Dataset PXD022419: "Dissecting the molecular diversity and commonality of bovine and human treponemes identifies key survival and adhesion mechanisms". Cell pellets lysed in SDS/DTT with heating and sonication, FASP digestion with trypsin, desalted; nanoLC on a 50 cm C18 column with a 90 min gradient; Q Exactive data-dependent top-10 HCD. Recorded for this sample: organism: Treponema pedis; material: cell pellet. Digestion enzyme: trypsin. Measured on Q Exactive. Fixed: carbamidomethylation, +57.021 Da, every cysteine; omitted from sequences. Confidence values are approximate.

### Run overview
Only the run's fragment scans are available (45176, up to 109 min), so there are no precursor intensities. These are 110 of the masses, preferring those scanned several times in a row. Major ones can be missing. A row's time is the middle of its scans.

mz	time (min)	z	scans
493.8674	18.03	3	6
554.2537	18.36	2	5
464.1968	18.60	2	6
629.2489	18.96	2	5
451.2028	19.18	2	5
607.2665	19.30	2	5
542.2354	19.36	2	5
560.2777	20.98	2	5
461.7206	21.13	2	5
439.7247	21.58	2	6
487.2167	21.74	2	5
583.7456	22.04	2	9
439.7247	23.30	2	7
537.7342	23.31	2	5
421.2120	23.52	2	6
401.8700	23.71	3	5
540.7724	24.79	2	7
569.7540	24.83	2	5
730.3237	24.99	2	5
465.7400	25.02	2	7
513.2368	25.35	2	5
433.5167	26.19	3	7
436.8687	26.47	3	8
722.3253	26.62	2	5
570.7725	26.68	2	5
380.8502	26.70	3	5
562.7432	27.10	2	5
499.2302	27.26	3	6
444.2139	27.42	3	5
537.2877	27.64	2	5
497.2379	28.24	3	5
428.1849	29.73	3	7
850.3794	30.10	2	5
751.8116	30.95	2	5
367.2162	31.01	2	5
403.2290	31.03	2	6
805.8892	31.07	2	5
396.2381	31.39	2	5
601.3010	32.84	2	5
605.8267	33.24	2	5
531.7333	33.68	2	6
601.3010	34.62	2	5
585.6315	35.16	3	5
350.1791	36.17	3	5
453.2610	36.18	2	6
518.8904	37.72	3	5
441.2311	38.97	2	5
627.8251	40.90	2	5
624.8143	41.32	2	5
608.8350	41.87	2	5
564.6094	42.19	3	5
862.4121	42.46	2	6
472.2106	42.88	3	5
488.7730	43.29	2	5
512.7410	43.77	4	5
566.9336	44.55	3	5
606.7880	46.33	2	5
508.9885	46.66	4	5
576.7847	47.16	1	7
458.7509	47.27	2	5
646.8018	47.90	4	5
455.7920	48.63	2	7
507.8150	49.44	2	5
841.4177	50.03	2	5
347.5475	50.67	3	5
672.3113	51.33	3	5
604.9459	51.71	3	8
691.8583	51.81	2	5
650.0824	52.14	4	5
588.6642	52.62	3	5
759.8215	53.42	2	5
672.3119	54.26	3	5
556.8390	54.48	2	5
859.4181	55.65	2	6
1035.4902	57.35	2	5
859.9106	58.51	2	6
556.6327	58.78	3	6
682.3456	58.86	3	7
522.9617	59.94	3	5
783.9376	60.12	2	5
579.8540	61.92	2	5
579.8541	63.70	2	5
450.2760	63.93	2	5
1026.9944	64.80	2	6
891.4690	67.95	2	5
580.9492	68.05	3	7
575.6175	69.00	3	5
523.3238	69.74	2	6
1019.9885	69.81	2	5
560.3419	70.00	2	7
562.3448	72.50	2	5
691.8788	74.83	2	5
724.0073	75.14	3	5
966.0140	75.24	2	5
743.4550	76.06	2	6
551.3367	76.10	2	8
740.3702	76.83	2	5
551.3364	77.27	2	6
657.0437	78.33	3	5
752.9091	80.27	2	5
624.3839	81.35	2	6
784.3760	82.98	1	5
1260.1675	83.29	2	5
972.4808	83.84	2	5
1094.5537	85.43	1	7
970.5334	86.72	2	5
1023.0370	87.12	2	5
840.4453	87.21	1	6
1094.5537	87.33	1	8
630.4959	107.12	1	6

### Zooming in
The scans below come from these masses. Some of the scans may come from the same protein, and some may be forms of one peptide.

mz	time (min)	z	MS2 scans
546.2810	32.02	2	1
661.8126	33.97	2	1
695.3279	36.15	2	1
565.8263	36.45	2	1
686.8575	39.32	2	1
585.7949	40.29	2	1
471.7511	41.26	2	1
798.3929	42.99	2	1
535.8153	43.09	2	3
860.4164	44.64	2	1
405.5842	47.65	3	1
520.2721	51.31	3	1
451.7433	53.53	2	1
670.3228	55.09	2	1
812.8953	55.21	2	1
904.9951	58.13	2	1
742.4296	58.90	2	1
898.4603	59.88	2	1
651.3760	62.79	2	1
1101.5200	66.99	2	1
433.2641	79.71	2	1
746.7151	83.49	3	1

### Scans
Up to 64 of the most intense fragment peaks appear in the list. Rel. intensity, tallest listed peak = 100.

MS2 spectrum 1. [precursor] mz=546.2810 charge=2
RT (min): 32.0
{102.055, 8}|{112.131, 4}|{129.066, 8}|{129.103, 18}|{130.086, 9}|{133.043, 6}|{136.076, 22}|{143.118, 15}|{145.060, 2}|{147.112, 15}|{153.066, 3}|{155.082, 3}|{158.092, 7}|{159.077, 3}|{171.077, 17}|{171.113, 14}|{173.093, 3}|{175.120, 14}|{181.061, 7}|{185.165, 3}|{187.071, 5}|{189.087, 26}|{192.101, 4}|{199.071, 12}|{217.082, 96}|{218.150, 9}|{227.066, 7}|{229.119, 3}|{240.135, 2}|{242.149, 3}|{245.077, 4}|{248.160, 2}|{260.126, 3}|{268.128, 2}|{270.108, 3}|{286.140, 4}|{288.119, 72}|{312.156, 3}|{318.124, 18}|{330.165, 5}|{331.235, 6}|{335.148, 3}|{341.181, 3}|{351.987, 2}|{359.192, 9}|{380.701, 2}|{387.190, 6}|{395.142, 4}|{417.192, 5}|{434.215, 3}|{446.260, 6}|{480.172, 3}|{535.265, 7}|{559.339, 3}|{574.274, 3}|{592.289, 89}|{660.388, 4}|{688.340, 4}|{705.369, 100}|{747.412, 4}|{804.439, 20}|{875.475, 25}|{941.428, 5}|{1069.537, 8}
Assignments: y1 at 175.120; y2 at 335.148; y3 at 434.215; y4 at 535.265; y5 at 592.289; y6 at 705.369; y7 at 804.439; y8 at 875.475; b2 at 217.082; b3 at 288.119; b4 at 387.190; y1-NH3 at 158.092; y2-NH3 at 318.124; y3-NH3 at 417.192; y5-H2O at 574.274; y6-NH3 at 688.340; b2-H2O at 199.071; b3-H2O at 270.108; a2 at 189.087; a3 at 260.126; a4 at 359.192; internal AV-CO at 143.118; internal GT at 159.077; internal AV at 171.113; internal DA at 187.071; internal DAV at 286.140; imm(C(cam)) at 133.043
Proposed peptides:
1. TDAVLGTVCR - confident

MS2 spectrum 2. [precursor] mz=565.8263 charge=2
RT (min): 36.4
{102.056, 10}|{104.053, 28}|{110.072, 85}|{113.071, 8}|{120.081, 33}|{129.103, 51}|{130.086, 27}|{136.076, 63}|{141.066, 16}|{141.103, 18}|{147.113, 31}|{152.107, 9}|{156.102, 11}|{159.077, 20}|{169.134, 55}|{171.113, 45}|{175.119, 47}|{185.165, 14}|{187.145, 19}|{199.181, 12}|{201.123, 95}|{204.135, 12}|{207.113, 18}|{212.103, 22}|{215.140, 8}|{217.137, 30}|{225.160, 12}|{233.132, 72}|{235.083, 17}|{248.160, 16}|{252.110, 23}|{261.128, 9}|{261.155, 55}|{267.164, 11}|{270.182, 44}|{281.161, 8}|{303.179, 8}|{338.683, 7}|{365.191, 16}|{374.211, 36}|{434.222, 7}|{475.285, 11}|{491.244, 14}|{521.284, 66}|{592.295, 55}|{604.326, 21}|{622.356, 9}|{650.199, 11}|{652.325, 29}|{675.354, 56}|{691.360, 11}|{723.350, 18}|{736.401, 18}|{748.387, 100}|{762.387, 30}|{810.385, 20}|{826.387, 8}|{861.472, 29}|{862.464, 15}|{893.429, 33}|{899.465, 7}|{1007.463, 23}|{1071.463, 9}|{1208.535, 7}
Assignments: y1 at 147.113; y2 at 204.135; y4 at 434.222; y5 at 491.244; y6 at 592.295; y7 at 691.360; y8 at 748.387; y9 at 861.472; b2 at 171.113; b3 at 270.182; y1-H2O at 129.103; y1-NH3 at 130.086; imm(E) at 102.056
Proposed peptides:
1. LGVIGVTGTEGK - confident
Further peaks fit a co-eluting peptide: M(ox)IINHNMSAM(ox)FAQR, charge 3, m/z 565.93; its peaks: y1 at 175.119; b2 at 261.128; y2 at 303.179; b3 at 374.211; y4 at 521.284; y7 at 826.387; y10 at 1208.535

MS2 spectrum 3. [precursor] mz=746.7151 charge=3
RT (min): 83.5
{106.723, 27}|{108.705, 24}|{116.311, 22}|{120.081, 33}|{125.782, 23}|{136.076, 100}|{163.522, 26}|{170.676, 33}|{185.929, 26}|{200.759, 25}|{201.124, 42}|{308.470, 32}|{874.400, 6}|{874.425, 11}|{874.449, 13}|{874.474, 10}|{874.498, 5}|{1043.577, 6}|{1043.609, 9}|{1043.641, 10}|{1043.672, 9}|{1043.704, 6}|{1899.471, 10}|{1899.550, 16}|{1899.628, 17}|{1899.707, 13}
Assignments: none made
Proposed peptides: not identified

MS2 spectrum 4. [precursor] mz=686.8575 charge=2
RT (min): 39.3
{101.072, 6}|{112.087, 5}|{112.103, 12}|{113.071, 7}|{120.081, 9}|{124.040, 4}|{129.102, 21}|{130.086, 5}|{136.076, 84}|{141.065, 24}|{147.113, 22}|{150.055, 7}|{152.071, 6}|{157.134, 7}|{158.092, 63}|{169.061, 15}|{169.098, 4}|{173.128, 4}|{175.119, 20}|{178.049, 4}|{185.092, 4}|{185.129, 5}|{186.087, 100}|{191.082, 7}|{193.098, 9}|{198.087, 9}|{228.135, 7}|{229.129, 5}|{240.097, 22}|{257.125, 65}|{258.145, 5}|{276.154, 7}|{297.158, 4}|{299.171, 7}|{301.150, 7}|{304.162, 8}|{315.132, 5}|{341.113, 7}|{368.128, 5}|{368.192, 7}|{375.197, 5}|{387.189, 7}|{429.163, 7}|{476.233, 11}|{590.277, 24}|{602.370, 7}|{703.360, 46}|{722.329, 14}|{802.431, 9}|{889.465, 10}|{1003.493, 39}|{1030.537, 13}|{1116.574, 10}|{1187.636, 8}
Assignments: y1 at 147.113; y2 at 276.154; y4 at 476.233; y5 at 590.277; y6 at 703.360; y7 at 802.431; y8 at 889.465; y9 at 1003.493; y10 at 1116.574; y11 at 1187.636; b2 at 186.087; b3 at 257.125; y1-H2O at 129.102; y1-NH3 at 130.086; y2-H2O at 258.145; y3-H2O at 387.189; b2-NH3 at 169.061; b3-NH3 at 240.097; a2 at 158.092; a3 at 229.129; internal AL-CO at 157.134; internal AL at 185.129; internal LN at 228.135; internal ALN at 299.171; internal NSV at 301.150; internal NAE at 315.132
Proposed peptides:
1. NAALNSVLNAEEK - confident

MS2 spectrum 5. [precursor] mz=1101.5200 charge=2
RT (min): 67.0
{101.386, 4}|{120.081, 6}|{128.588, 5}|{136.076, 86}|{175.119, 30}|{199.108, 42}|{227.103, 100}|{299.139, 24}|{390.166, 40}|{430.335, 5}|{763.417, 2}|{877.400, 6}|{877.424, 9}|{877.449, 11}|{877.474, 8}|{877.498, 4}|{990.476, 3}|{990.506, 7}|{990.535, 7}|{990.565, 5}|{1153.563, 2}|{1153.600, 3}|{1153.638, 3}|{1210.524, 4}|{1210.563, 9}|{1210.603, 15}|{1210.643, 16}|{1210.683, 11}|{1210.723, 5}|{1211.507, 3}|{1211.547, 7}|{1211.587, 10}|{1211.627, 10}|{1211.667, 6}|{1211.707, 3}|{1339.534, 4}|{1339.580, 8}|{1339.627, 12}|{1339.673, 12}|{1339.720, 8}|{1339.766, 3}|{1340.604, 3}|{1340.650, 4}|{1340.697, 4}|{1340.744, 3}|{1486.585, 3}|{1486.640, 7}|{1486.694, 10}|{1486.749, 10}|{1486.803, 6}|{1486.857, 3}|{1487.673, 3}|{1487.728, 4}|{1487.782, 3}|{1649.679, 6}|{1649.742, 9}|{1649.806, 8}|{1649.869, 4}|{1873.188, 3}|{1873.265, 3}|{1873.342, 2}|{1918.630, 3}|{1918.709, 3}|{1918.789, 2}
Assignments: y1 at 175.119; y6 at 763.417; y7 at 877.449; y8 at 990.535; y9 at 1153.600; y10 at 1210.643; y11 at 1339.673; y12 at 1486.749; y13 at 1649.806; a2 at 299.139; internal YPE at 390.166; imm(F) at 120.081; imm(Y) at 136.076
Proposed peptides:
1. YYPEYFEGYINLCTTLR - confident

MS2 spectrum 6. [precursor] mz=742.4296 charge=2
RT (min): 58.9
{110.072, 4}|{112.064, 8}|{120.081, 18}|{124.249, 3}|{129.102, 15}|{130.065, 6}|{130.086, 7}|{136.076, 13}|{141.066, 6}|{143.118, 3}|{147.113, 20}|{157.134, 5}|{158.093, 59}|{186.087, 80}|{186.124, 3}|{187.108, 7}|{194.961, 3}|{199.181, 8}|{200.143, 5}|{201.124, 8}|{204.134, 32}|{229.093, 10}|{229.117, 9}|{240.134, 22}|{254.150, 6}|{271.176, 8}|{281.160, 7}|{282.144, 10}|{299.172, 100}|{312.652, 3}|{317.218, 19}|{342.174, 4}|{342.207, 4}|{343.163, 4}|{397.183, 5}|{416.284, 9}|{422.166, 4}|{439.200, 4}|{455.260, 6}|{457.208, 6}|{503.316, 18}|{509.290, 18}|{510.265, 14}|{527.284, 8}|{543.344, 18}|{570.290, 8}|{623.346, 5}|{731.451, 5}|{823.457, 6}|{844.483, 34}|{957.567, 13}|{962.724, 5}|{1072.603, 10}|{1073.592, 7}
Assignments: y1 at 147.113; y2 at 204.134; y3 at 317.218; y4 at 416.284; y5 at 503.316; y9 at 844.483; y10 at 957.567; y11 at 1072.603; b2 at 186.087; b3 at 299.172; b5 at 527.284; y1-H2O at 129.102; y1-NH3 at 130.086; y2-H2O at 186.124; y2-NH3 at 187.108; b3-H2O at 281.160; b3-NH3 at 282.144; b6-NH3 at 623.346; a2 at 158.093; a3 at 271.176; internal IS at 201.124; internal GGN at 229.093; internal ID at 229.117; internal DLGG at 343.163
Proposed peptides:
1. NALIDLGGNISVIGK - confident

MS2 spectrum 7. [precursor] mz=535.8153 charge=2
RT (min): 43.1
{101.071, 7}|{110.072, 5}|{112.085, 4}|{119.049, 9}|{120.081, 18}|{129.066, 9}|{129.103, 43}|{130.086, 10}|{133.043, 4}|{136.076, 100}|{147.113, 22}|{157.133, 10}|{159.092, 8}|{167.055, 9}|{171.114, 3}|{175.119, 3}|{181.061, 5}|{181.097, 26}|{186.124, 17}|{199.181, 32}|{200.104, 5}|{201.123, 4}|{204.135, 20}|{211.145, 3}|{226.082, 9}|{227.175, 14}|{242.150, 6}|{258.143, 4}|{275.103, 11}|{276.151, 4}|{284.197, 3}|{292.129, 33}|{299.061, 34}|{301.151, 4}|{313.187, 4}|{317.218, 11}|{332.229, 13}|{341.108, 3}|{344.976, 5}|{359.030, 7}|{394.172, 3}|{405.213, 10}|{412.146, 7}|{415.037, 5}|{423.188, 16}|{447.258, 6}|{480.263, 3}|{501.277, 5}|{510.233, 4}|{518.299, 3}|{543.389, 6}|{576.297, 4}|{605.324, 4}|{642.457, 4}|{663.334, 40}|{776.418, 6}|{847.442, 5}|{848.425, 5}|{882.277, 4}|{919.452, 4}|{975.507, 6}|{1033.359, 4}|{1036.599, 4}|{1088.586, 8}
Assignments: y1 at 147.113; y2 at 204.135; y3 at 317.218; y5 at 543.389; y6 at 642.457; y1-H2O at 129.103; y1-NH3 at 130.086; y2-H2O at 186.124; b2-NH3 at 226.082; b3-NH3 at 341.108; b4-NH3 at 412.146; b5-H2O at 510.233; a1 at 101.071
Proposed peptides:
1. QNDAVLLLGK - probable

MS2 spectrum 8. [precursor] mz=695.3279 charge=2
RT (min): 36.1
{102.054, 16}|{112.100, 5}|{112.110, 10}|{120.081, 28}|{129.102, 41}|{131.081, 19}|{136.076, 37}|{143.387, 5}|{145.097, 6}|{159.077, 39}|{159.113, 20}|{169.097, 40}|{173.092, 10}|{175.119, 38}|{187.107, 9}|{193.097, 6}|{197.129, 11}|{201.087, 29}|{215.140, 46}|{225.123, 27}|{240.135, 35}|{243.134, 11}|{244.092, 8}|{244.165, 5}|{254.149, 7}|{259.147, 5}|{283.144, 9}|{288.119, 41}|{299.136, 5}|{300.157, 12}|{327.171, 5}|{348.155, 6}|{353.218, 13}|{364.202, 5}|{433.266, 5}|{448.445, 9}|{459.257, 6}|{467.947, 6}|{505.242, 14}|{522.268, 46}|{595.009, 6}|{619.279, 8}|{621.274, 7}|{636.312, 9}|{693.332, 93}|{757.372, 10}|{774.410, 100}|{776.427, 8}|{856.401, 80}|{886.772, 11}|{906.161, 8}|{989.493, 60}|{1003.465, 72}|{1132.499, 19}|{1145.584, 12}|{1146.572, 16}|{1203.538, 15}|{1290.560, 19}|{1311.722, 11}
Assignments: y1 at 175.119; y4 at 522.268; y5 at 636.312; y6 at 693.332; y7 at 856.401; y8 at 1003.465; y9 at 1132.499; y10 at 1203.538; y11 at 1290.560; b2 at 187.107; y4-NH3 at 505.242; y5-NH3 at 619.279; b2-H2O at 169.097; b3-H2O at 240.135; a2 at 159.113; internal SA-CO at 131.081; internal SA at 159.077; internal AE-CO at 173.092; internal AE at 201.087; internal SAE at 288.119; internal NPS at 299.136; internal AEF at 348.155; imm(E) at 102.054; imm(F) at 120.081; imm(Y) at 136.076
Proposed peptides:
1. VSAEFYGNPSYR - confident

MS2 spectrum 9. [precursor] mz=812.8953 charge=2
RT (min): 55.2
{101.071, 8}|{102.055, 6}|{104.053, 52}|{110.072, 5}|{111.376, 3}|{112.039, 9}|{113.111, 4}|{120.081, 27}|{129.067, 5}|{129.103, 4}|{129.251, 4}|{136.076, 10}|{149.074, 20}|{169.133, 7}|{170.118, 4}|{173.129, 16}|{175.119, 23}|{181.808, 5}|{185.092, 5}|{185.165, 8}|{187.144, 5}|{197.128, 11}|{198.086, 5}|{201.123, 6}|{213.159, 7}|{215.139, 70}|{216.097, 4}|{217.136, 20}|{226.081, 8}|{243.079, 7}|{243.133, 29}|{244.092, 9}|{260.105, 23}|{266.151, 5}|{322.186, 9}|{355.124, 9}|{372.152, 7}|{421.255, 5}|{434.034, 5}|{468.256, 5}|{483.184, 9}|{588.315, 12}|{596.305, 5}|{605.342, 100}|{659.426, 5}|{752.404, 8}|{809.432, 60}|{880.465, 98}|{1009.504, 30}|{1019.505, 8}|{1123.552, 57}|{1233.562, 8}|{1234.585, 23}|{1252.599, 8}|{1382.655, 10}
Assignments: y1 at 175.119; y2 at 322.186; y3 at 421.255; y5 at 605.342; y6 at 752.404; y7 at 809.432; y8 at 880.465; y9 at 1009.504; y10 at 1123.552; y12 at 1382.655; b2 at 243.133; y5-NH3 at 588.315; y11-NH3 at 1234.585; a1 at 102.055; a2 at 215.139; internal AG at 129.067; internal PS at 185.092; internal NE-CO at 216.097; internal NE-H2O at 226.081; internal NE at 244.092; internal MQ at 260.105; internal QNE at 372.152; imm(Q) at 101.071; imm(M) at 104.053; imm(F) at 120.081
Proposed peptides:
1. EIMQNEAGFPSVFR - confident

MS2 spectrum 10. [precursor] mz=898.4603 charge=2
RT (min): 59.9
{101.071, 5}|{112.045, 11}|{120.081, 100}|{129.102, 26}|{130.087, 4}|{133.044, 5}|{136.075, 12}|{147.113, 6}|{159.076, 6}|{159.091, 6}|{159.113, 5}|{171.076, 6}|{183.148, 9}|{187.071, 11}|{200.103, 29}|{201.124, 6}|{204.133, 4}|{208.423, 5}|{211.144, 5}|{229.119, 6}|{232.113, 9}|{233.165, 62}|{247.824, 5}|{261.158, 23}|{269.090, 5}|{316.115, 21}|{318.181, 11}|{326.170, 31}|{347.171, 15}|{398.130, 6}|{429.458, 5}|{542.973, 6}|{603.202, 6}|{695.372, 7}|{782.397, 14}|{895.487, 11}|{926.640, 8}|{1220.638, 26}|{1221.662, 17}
Assignments: y1 at 147.113; y6 at 695.372; y7 at 782.397; y8 at 895.487; y11 at 1220.638; b2 at 261.158; b3 at 318.181; y1-H2O at 129.102; y1-NH3 at 130.087; a2 at 233.165; internal TG at 159.076; internal PL-CO at 183.148; internal GE at 187.071; internal IS at 201.124; internal PL at 211.144; internal LD at 229.119; internal GEE at 316.115; internal PLD at 326.170; imm(F) at 120.081; imm(Y) at 136.075
Proposed peptides:
1. FLGEEPLDISTGLYNK - probable

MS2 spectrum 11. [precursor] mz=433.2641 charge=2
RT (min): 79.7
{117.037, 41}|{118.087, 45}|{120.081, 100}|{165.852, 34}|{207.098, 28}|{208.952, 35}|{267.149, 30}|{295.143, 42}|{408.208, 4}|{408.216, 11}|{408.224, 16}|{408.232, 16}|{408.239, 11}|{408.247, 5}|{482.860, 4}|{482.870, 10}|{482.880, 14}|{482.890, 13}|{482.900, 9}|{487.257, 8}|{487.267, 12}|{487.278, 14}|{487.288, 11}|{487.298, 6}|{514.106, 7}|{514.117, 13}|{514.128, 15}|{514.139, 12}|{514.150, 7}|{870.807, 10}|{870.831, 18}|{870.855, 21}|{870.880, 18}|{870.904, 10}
Assignments: y1 at 118.087; b2 at 295.143; b3 at 408.232; a2 at 267.149; imm(F) at 120.081
Proposed peptides:
1. FFLLQVV - likely

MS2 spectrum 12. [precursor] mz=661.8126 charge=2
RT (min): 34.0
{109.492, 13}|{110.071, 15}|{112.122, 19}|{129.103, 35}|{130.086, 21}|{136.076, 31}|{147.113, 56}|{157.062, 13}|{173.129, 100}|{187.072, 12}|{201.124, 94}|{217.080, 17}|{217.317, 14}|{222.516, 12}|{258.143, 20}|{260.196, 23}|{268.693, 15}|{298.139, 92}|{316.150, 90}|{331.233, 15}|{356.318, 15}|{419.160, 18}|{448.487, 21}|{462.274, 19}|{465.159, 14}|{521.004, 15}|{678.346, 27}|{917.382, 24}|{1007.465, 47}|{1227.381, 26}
Assignments: y1 at 147.113; y2 at 260.196; y3 at 331.233; y4 at 462.274; y6 at 678.346; y9 at 1007.465; b2 at 201.124; b3 at 316.150; y1-H2O at 129.103; y1-NH3 at 130.086; b3-H2O at 298.139; a2 at 173.129; internal DA at 187.072; internal TD at 217.080; internal TDMA at 419.160
Proposed peptides:
1. LSDAEETDMALK - confident

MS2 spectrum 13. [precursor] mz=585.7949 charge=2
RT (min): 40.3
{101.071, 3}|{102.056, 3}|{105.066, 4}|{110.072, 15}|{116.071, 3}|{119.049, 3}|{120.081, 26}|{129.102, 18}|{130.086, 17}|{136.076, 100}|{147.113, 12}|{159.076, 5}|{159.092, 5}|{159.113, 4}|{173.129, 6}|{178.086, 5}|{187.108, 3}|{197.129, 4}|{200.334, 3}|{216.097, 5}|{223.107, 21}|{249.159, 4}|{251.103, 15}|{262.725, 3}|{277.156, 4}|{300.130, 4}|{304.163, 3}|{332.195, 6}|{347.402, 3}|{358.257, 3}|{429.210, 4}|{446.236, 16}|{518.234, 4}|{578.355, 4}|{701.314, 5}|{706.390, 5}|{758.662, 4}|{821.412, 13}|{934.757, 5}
Assignments: y1 at 147.113; y3 at 332.195; y4 at 446.236; y6 at 706.390; y7 at 821.412; b2 at 251.103; y1-H2O at 129.102; y1-NH3 at 130.086; y4-NH3 at 429.210; a2 at 223.107; internal SV-CO at 159.113; internal SV at 187.108; internal NGQ at 300.130; imm(Q) at 101.071; imm(F) at 120.081; imm(Y) at 136.076
Proposed peptides:
1. YSVDFINGQK - confident

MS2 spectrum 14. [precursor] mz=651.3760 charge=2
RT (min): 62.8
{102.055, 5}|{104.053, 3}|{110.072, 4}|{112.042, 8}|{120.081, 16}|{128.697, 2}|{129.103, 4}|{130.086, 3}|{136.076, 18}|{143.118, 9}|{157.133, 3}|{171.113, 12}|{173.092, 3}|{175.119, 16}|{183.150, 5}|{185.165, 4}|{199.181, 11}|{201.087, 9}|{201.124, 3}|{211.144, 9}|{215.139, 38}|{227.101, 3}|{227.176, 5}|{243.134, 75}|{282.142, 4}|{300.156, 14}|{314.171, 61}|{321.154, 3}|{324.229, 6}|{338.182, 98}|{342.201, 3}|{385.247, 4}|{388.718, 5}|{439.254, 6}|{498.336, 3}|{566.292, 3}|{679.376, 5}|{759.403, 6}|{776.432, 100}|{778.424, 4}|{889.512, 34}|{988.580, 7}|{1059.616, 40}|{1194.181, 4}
Assignments: y1 at 175.119; y2 at 338.182; y4 at 566.292; y5 at 679.376; y6 at 776.432; y6^2 at 388.718; y7 at 889.512; y8 at 988.580; y9 at 1059.616; b2 at 243.134; b3 at 314.171; y2-NH3 at 321.154; y6-NH3 at 759.403; a2 at 215.139; internal AV-CO at 143.118; internal AV at 171.113; internal EA-CO at 173.092; internal LP-CO at 183.150; internal LL-CO at 199.181; internal EA at 201.087; internal LP at 211.144; internal LL at 227.176; internal EAV at 300.156; internal LPL at 324.229; internal LLD at 342.201; internal PLLD at 439.254; imm(E) at 102.055; imm(Y) at 136.076
Proposed peptides:
1. IEAVLPLLDYR - confident

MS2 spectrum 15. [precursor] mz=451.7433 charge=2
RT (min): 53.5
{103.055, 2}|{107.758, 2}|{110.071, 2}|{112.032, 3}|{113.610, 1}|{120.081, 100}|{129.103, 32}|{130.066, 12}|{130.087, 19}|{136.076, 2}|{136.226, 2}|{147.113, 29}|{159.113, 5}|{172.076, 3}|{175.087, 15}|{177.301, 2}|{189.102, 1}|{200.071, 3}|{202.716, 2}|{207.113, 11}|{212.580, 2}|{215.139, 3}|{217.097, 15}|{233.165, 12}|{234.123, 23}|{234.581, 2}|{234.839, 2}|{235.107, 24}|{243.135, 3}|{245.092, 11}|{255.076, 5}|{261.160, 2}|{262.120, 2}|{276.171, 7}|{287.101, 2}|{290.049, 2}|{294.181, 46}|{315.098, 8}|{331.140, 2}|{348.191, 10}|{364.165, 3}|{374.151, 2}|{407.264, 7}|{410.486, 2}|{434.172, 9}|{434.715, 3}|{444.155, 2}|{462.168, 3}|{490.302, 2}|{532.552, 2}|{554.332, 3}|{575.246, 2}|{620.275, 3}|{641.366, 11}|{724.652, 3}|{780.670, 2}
Assignments: y1 at 147.113; y2 at 294.181; y3 at 407.264; y4 at 554.332; y5 at 641.366; b2 at 262.120; y1-H2O at 129.103; y1-NH3 at 130.087; y2-H2O at 276.171; b2-NH3 at 245.092; b3-H2O at 331.140; a2 at 234.123; internal FS-CO at 207.113; internal FS-H2O at 217.097; internal FI-CO at 233.165; internal FS at 235.107; internal FI at 261.160; internal SFI at 348.191; imm(F) at 120.081
Proposed peptides:
1. NFSFIFK - confident

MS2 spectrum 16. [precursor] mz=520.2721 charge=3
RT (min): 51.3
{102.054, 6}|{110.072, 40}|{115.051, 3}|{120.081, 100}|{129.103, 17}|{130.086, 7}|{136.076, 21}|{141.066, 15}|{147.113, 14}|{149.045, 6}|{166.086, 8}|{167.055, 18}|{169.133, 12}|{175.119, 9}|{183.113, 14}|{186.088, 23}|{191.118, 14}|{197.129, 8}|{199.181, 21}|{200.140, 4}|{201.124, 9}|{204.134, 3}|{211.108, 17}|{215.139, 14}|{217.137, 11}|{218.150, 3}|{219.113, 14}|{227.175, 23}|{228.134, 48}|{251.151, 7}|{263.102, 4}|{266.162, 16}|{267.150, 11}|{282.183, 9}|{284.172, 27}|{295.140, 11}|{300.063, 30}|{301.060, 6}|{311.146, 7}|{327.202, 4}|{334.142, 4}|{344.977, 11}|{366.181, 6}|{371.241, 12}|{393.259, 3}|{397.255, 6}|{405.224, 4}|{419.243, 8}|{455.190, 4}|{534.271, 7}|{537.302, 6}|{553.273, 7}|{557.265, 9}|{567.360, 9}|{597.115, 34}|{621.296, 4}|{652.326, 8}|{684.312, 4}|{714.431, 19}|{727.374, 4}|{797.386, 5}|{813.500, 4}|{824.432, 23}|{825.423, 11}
Assignments: y1 at 147.113; y2 at 204.134; y5 at 557.265; y7 at 727.374; y8 at 824.432; b2 at 115.051; b3 at 186.088; y1-H2O at 129.103; y1-NH3 at 130.086; internal ALP at 282.183; internal AFF at 366.181; internal PGIH at 405.224; internal PGIHTD at 621.296; imm(H) at 110.072; imm(F) at 120.081
Proposed peptides:
1. GGAAFFALPGIHTDGK - probable

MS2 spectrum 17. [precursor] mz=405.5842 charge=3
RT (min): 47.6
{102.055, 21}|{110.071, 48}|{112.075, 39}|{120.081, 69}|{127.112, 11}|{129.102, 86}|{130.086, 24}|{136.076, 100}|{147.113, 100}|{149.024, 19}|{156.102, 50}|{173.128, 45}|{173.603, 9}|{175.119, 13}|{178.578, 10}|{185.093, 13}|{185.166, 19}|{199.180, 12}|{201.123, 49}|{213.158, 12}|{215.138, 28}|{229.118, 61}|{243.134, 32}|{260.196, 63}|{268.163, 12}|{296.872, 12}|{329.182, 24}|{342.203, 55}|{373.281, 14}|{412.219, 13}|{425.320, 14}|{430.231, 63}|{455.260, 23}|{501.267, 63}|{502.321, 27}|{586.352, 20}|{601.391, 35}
Assignments: none made
Proposed peptides: no reliable match

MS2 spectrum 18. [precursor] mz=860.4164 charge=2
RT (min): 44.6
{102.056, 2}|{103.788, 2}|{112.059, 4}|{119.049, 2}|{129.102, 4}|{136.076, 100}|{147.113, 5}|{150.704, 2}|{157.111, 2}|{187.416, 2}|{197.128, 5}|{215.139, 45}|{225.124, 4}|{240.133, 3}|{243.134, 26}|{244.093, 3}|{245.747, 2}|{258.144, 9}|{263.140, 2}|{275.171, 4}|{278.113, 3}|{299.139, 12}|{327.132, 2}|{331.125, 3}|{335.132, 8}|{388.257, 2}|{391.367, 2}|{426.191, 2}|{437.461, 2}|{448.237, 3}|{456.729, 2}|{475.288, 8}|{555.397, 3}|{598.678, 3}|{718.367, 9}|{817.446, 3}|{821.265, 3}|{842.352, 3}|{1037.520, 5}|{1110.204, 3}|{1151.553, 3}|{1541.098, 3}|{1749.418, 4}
Assignments: y1 at 147.113; y2 at 275.171; y3 at 388.257; y4 at 475.288; y6 at 718.367; y7 at 817.446; y9 at 1037.520; y10 at 1151.553; b2 at 243.134; y1-H2O at 129.102; y2-NH3 at 258.144; b2-H2O at 225.124; a1 at 102.056; a2 at 215.139; internal NE at 244.093; internal YV at 263.140; internal YN at 278.113; internal YY-CO at 299.139; internal YY at 327.132; internal NES at 331.125; internal YNG at 335.132; imm(Y) at 136.076
Proposed peptides:
1. ELYYNGYVNESLQK - confident

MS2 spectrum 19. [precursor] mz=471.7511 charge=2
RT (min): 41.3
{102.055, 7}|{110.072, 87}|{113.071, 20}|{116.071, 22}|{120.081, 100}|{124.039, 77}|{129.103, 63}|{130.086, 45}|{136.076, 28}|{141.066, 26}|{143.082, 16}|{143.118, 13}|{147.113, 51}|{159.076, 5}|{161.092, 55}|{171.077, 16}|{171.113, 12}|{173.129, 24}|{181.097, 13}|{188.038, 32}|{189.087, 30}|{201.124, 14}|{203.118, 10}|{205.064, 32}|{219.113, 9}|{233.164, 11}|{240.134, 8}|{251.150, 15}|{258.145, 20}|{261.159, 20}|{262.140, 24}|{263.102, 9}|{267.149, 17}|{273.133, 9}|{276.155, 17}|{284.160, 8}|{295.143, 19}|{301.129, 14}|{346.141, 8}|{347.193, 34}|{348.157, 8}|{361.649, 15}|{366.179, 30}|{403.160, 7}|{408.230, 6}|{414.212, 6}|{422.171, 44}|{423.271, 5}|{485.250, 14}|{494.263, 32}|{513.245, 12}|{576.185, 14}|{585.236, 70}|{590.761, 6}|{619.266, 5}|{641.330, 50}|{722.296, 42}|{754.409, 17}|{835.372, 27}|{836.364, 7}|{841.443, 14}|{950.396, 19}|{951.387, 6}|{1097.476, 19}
Assignments: y1 at 147.113; y2 at 276.155; y3 at 347.193; y4 at 494.263; y5 at 641.330; y6 at 754.409; y7 at 841.443; b2 at 189.087; y1-H2O at 129.103; y1-NH3 at 130.086; y2-H2O at 258.145; b2-H2O at 171.077; b3-H2O at 284.160; a2 at 161.092; internal FAE at 348.157; internal FFA at 366.179; internal IFF at 408.230; imm(E) at 102.055; imm(F) at 120.081
Proposed peptides:
1. TSIFFAEK - confident
Further peaks fit a co-eluting peptide: LGM(ox)FDLHYCDK, charge 3, m/z 472.21; its peaks: b2 at 171.113; y2 at 262.140; y3 at 422.171; y4 at 585.236; y5 at 722.296; y6 at 835.372; y8 at 1097.476

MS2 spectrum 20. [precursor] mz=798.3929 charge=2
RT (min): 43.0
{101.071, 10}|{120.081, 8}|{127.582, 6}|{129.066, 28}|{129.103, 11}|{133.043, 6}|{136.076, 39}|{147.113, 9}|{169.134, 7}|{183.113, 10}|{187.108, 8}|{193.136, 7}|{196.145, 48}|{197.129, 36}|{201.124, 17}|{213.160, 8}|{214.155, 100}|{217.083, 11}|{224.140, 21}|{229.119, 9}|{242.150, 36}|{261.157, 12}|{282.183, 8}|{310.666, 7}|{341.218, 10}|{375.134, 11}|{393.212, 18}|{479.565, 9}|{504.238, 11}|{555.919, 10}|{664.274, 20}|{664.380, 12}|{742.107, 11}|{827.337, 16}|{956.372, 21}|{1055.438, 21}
Assignments: y1 at 147.113; y2 at 261.157; y4 at 504.238; y5 at 664.274; y6 at 827.337; y7 at 956.372; y8 at 1055.438; b2 at 242.150; b3 at 341.218; y1-H2O at 129.103; b2-H2O at 224.140; a1 at 101.071; a2 at 214.155; internal SL-H2O at 183.113; internal VS at 187.108; internal SL at 201.124; internal IV at 213.160; internal VE at 229.119; imm(C(cam)) at 133.043; imm(Y) at 136.076
Proposed peptides:
1. QIVSLVEYCNENK - confident

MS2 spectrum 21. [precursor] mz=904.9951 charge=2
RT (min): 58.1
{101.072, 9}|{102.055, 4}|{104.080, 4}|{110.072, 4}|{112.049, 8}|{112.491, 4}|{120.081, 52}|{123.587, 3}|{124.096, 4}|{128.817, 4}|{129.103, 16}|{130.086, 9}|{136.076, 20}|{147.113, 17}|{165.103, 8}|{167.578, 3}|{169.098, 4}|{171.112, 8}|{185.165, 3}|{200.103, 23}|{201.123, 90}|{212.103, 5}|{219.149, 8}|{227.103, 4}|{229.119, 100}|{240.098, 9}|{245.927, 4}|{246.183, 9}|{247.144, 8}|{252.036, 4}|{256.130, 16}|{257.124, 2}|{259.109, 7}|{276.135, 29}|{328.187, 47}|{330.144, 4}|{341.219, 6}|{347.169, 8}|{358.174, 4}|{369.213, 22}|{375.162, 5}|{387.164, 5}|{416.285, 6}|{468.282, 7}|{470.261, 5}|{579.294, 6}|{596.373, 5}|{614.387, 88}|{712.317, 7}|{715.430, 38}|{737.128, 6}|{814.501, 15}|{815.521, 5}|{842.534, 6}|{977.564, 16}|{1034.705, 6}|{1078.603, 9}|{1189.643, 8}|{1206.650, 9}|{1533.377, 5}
Assignments: y1 at 147.113; y2 at 246.183; y4 at 416.285; y6 at 614.387; y7 at 715.430; y8 at 814.501; y9 at 977.564; y10 at 1078.603; y11 at 1206.650; b2 at 229.119; b3 at 328.187; y1-H2O at 129.103; y1-NH3 at 130.086; y6-H2O at 596.373; y11-NH3 at 1189.643; a2 at 201.123; internal GI at 171.112; internal VF-CO at 219.149; internal VF at 247.144; internal PTG at 256.130; internal QQ at 257.124; internal FQ at 276.135; internal QQT at 358.174; internal PTGI at 369.213; internal PTGIV at 468.282; imm(Q) at 101.072; imm(F) at 120.081; imm(Y) at 136.076
Proposed peptides:
1. DIVFQQTYVTPTGIVK - confident

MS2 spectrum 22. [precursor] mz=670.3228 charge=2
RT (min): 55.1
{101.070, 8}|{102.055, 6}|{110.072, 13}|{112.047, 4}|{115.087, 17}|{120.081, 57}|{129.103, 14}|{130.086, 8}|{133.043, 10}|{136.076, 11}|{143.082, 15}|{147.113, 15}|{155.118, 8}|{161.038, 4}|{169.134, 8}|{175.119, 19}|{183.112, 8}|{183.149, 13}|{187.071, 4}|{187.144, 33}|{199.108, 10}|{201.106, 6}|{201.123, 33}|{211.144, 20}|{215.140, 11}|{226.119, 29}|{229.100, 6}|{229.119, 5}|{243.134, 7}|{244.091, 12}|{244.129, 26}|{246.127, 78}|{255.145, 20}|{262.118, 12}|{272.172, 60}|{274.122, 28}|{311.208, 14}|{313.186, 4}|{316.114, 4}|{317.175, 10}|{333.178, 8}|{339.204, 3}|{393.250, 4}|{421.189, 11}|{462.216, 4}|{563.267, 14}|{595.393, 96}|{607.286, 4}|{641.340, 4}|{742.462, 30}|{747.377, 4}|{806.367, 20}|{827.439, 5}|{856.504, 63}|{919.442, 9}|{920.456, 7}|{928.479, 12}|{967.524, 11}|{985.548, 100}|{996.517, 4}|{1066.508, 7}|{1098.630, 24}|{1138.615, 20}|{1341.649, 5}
Assignments: y1 at 147.113; y3 at 333.178; y4 at 462.216; y5 at 563.267; y7 at 806.367; y8 at 919.442; y9 at 1066.508; b2 at 274.122; b3 at 421.189; y1-H2O at 129.103; y1-NH3 at 130.086; a1 at 133.043; a2 at 246.127; internal EGE at 316.114; imm(E) at 102.055; imm(F) at 120.081
Proposed peptides:
1. CLFLGWTEGEK - confident

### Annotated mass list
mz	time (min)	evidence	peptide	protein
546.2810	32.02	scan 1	TDAVLGTVCR	FAD:protein FMN transferase (S6A4T9)
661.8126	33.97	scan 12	LSDAEETDMALK	Alkyl-dihydroxyacetonephosphate synthase (S5ZSQ1)
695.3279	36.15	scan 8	VSAEFYGNPSYR	murE
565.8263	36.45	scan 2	LGVIGVTGTEGK	murE
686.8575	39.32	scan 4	NAALNSVLNAEEK	Putative RNA methyltransferase (S6A0T3)
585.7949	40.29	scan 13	YSVDFINGQK	Putative RNA methyltransferase (S6A0T3)
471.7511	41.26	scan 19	TSIFFAEK	FAD:protein FMN transferase (S6A4T9)
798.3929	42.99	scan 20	QIVSLVEYCNENK	Alkyl-dihydroxyacetonephosphate synthase (S5ZSQ1)
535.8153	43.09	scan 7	QNDAVLLLGK	murE
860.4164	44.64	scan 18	ELYYNGYVNESLQK	Serine phosphatase RsbU (S5ZWT8)
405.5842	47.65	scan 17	unassigned	-
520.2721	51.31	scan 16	GGAAFFALPGIHTDGK	murE
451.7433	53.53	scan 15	NFSFIFK	Alkyl-dihydroxyacetonephosphate synthase (S5ZSQ1)
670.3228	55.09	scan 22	CLFLGWTEGEK	Alkyl-dihydroxyacetonephosphate synthase (S5ZSQ1)
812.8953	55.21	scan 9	EIMQNEAGFPSVFR	Alkyl-dihydroxyacetonephosphate synthase (S5ZSQ1)
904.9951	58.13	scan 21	DIVFQQTYVTPTGIVK	Alkyl-dihydroxyacetonephosphate synthase (S5ZSQ1)
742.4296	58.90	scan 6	NALIDLGGNISVIGK	FAD:protein FMN transferase (S6A4T9)
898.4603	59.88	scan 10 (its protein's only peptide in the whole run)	FLGEEPLDISTGLYNK	citC (rests on one peptide)
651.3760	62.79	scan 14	IEAVLPLLDYR	FAD:protein FMN transferase (S6A4T9)
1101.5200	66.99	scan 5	YYPEYFEGYINLCTTLR	Serine phosphatase RsbU (S5ZWT8)
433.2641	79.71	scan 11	FFLLQVV (uncertain)	Putative RNA methyltransferase (S6A0T3), if the peptide is right
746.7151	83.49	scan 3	unassigned	-

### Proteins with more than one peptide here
- Scans 1, 6, 14 and 19: 4 peptides of FAD:protein FMN transferase (TPE_2297, S6A4T9, Treponema pedis). These scans cover residues 37-46, 117-124, 168-178 and 226-240 of its 383 residues.
- Scans 2, 7, 8 and 16: 4 peptides of UDP-N-acetylmuramyl-tripeptide synthetase (murE, S5ZTB0, Treponema pedis). These scans cover residues 50-65, 107-130 and 493-502 of its 535 residues.
- Scans 4 and 13: 2 peptides of Putative RNA methyltransferase (TPE_1879, S6A0T3, Treponema pedis). These scans cover residues 205-214 and 275-287 of its 422 residues. Scan 11 may belong here too.
- Scans 5 and 18: 2 peptides of Serine phosphatase RsbU (TPE_0010, S5ZWT8, Treponema pedis). These scans cover residues 28-41 and 116-132 of its 309 residues.
- Scans 9, 12, 15, 20, 21 and 22: 6 peptides of Alkyl-dihydroxyacetonephosphate synthase (TPE_0629, S5ZSQ1, Treponema pedis). These scans cover residues 136-148, 255-270, 314-320, 331-356 and 380-390 of its 585 residues.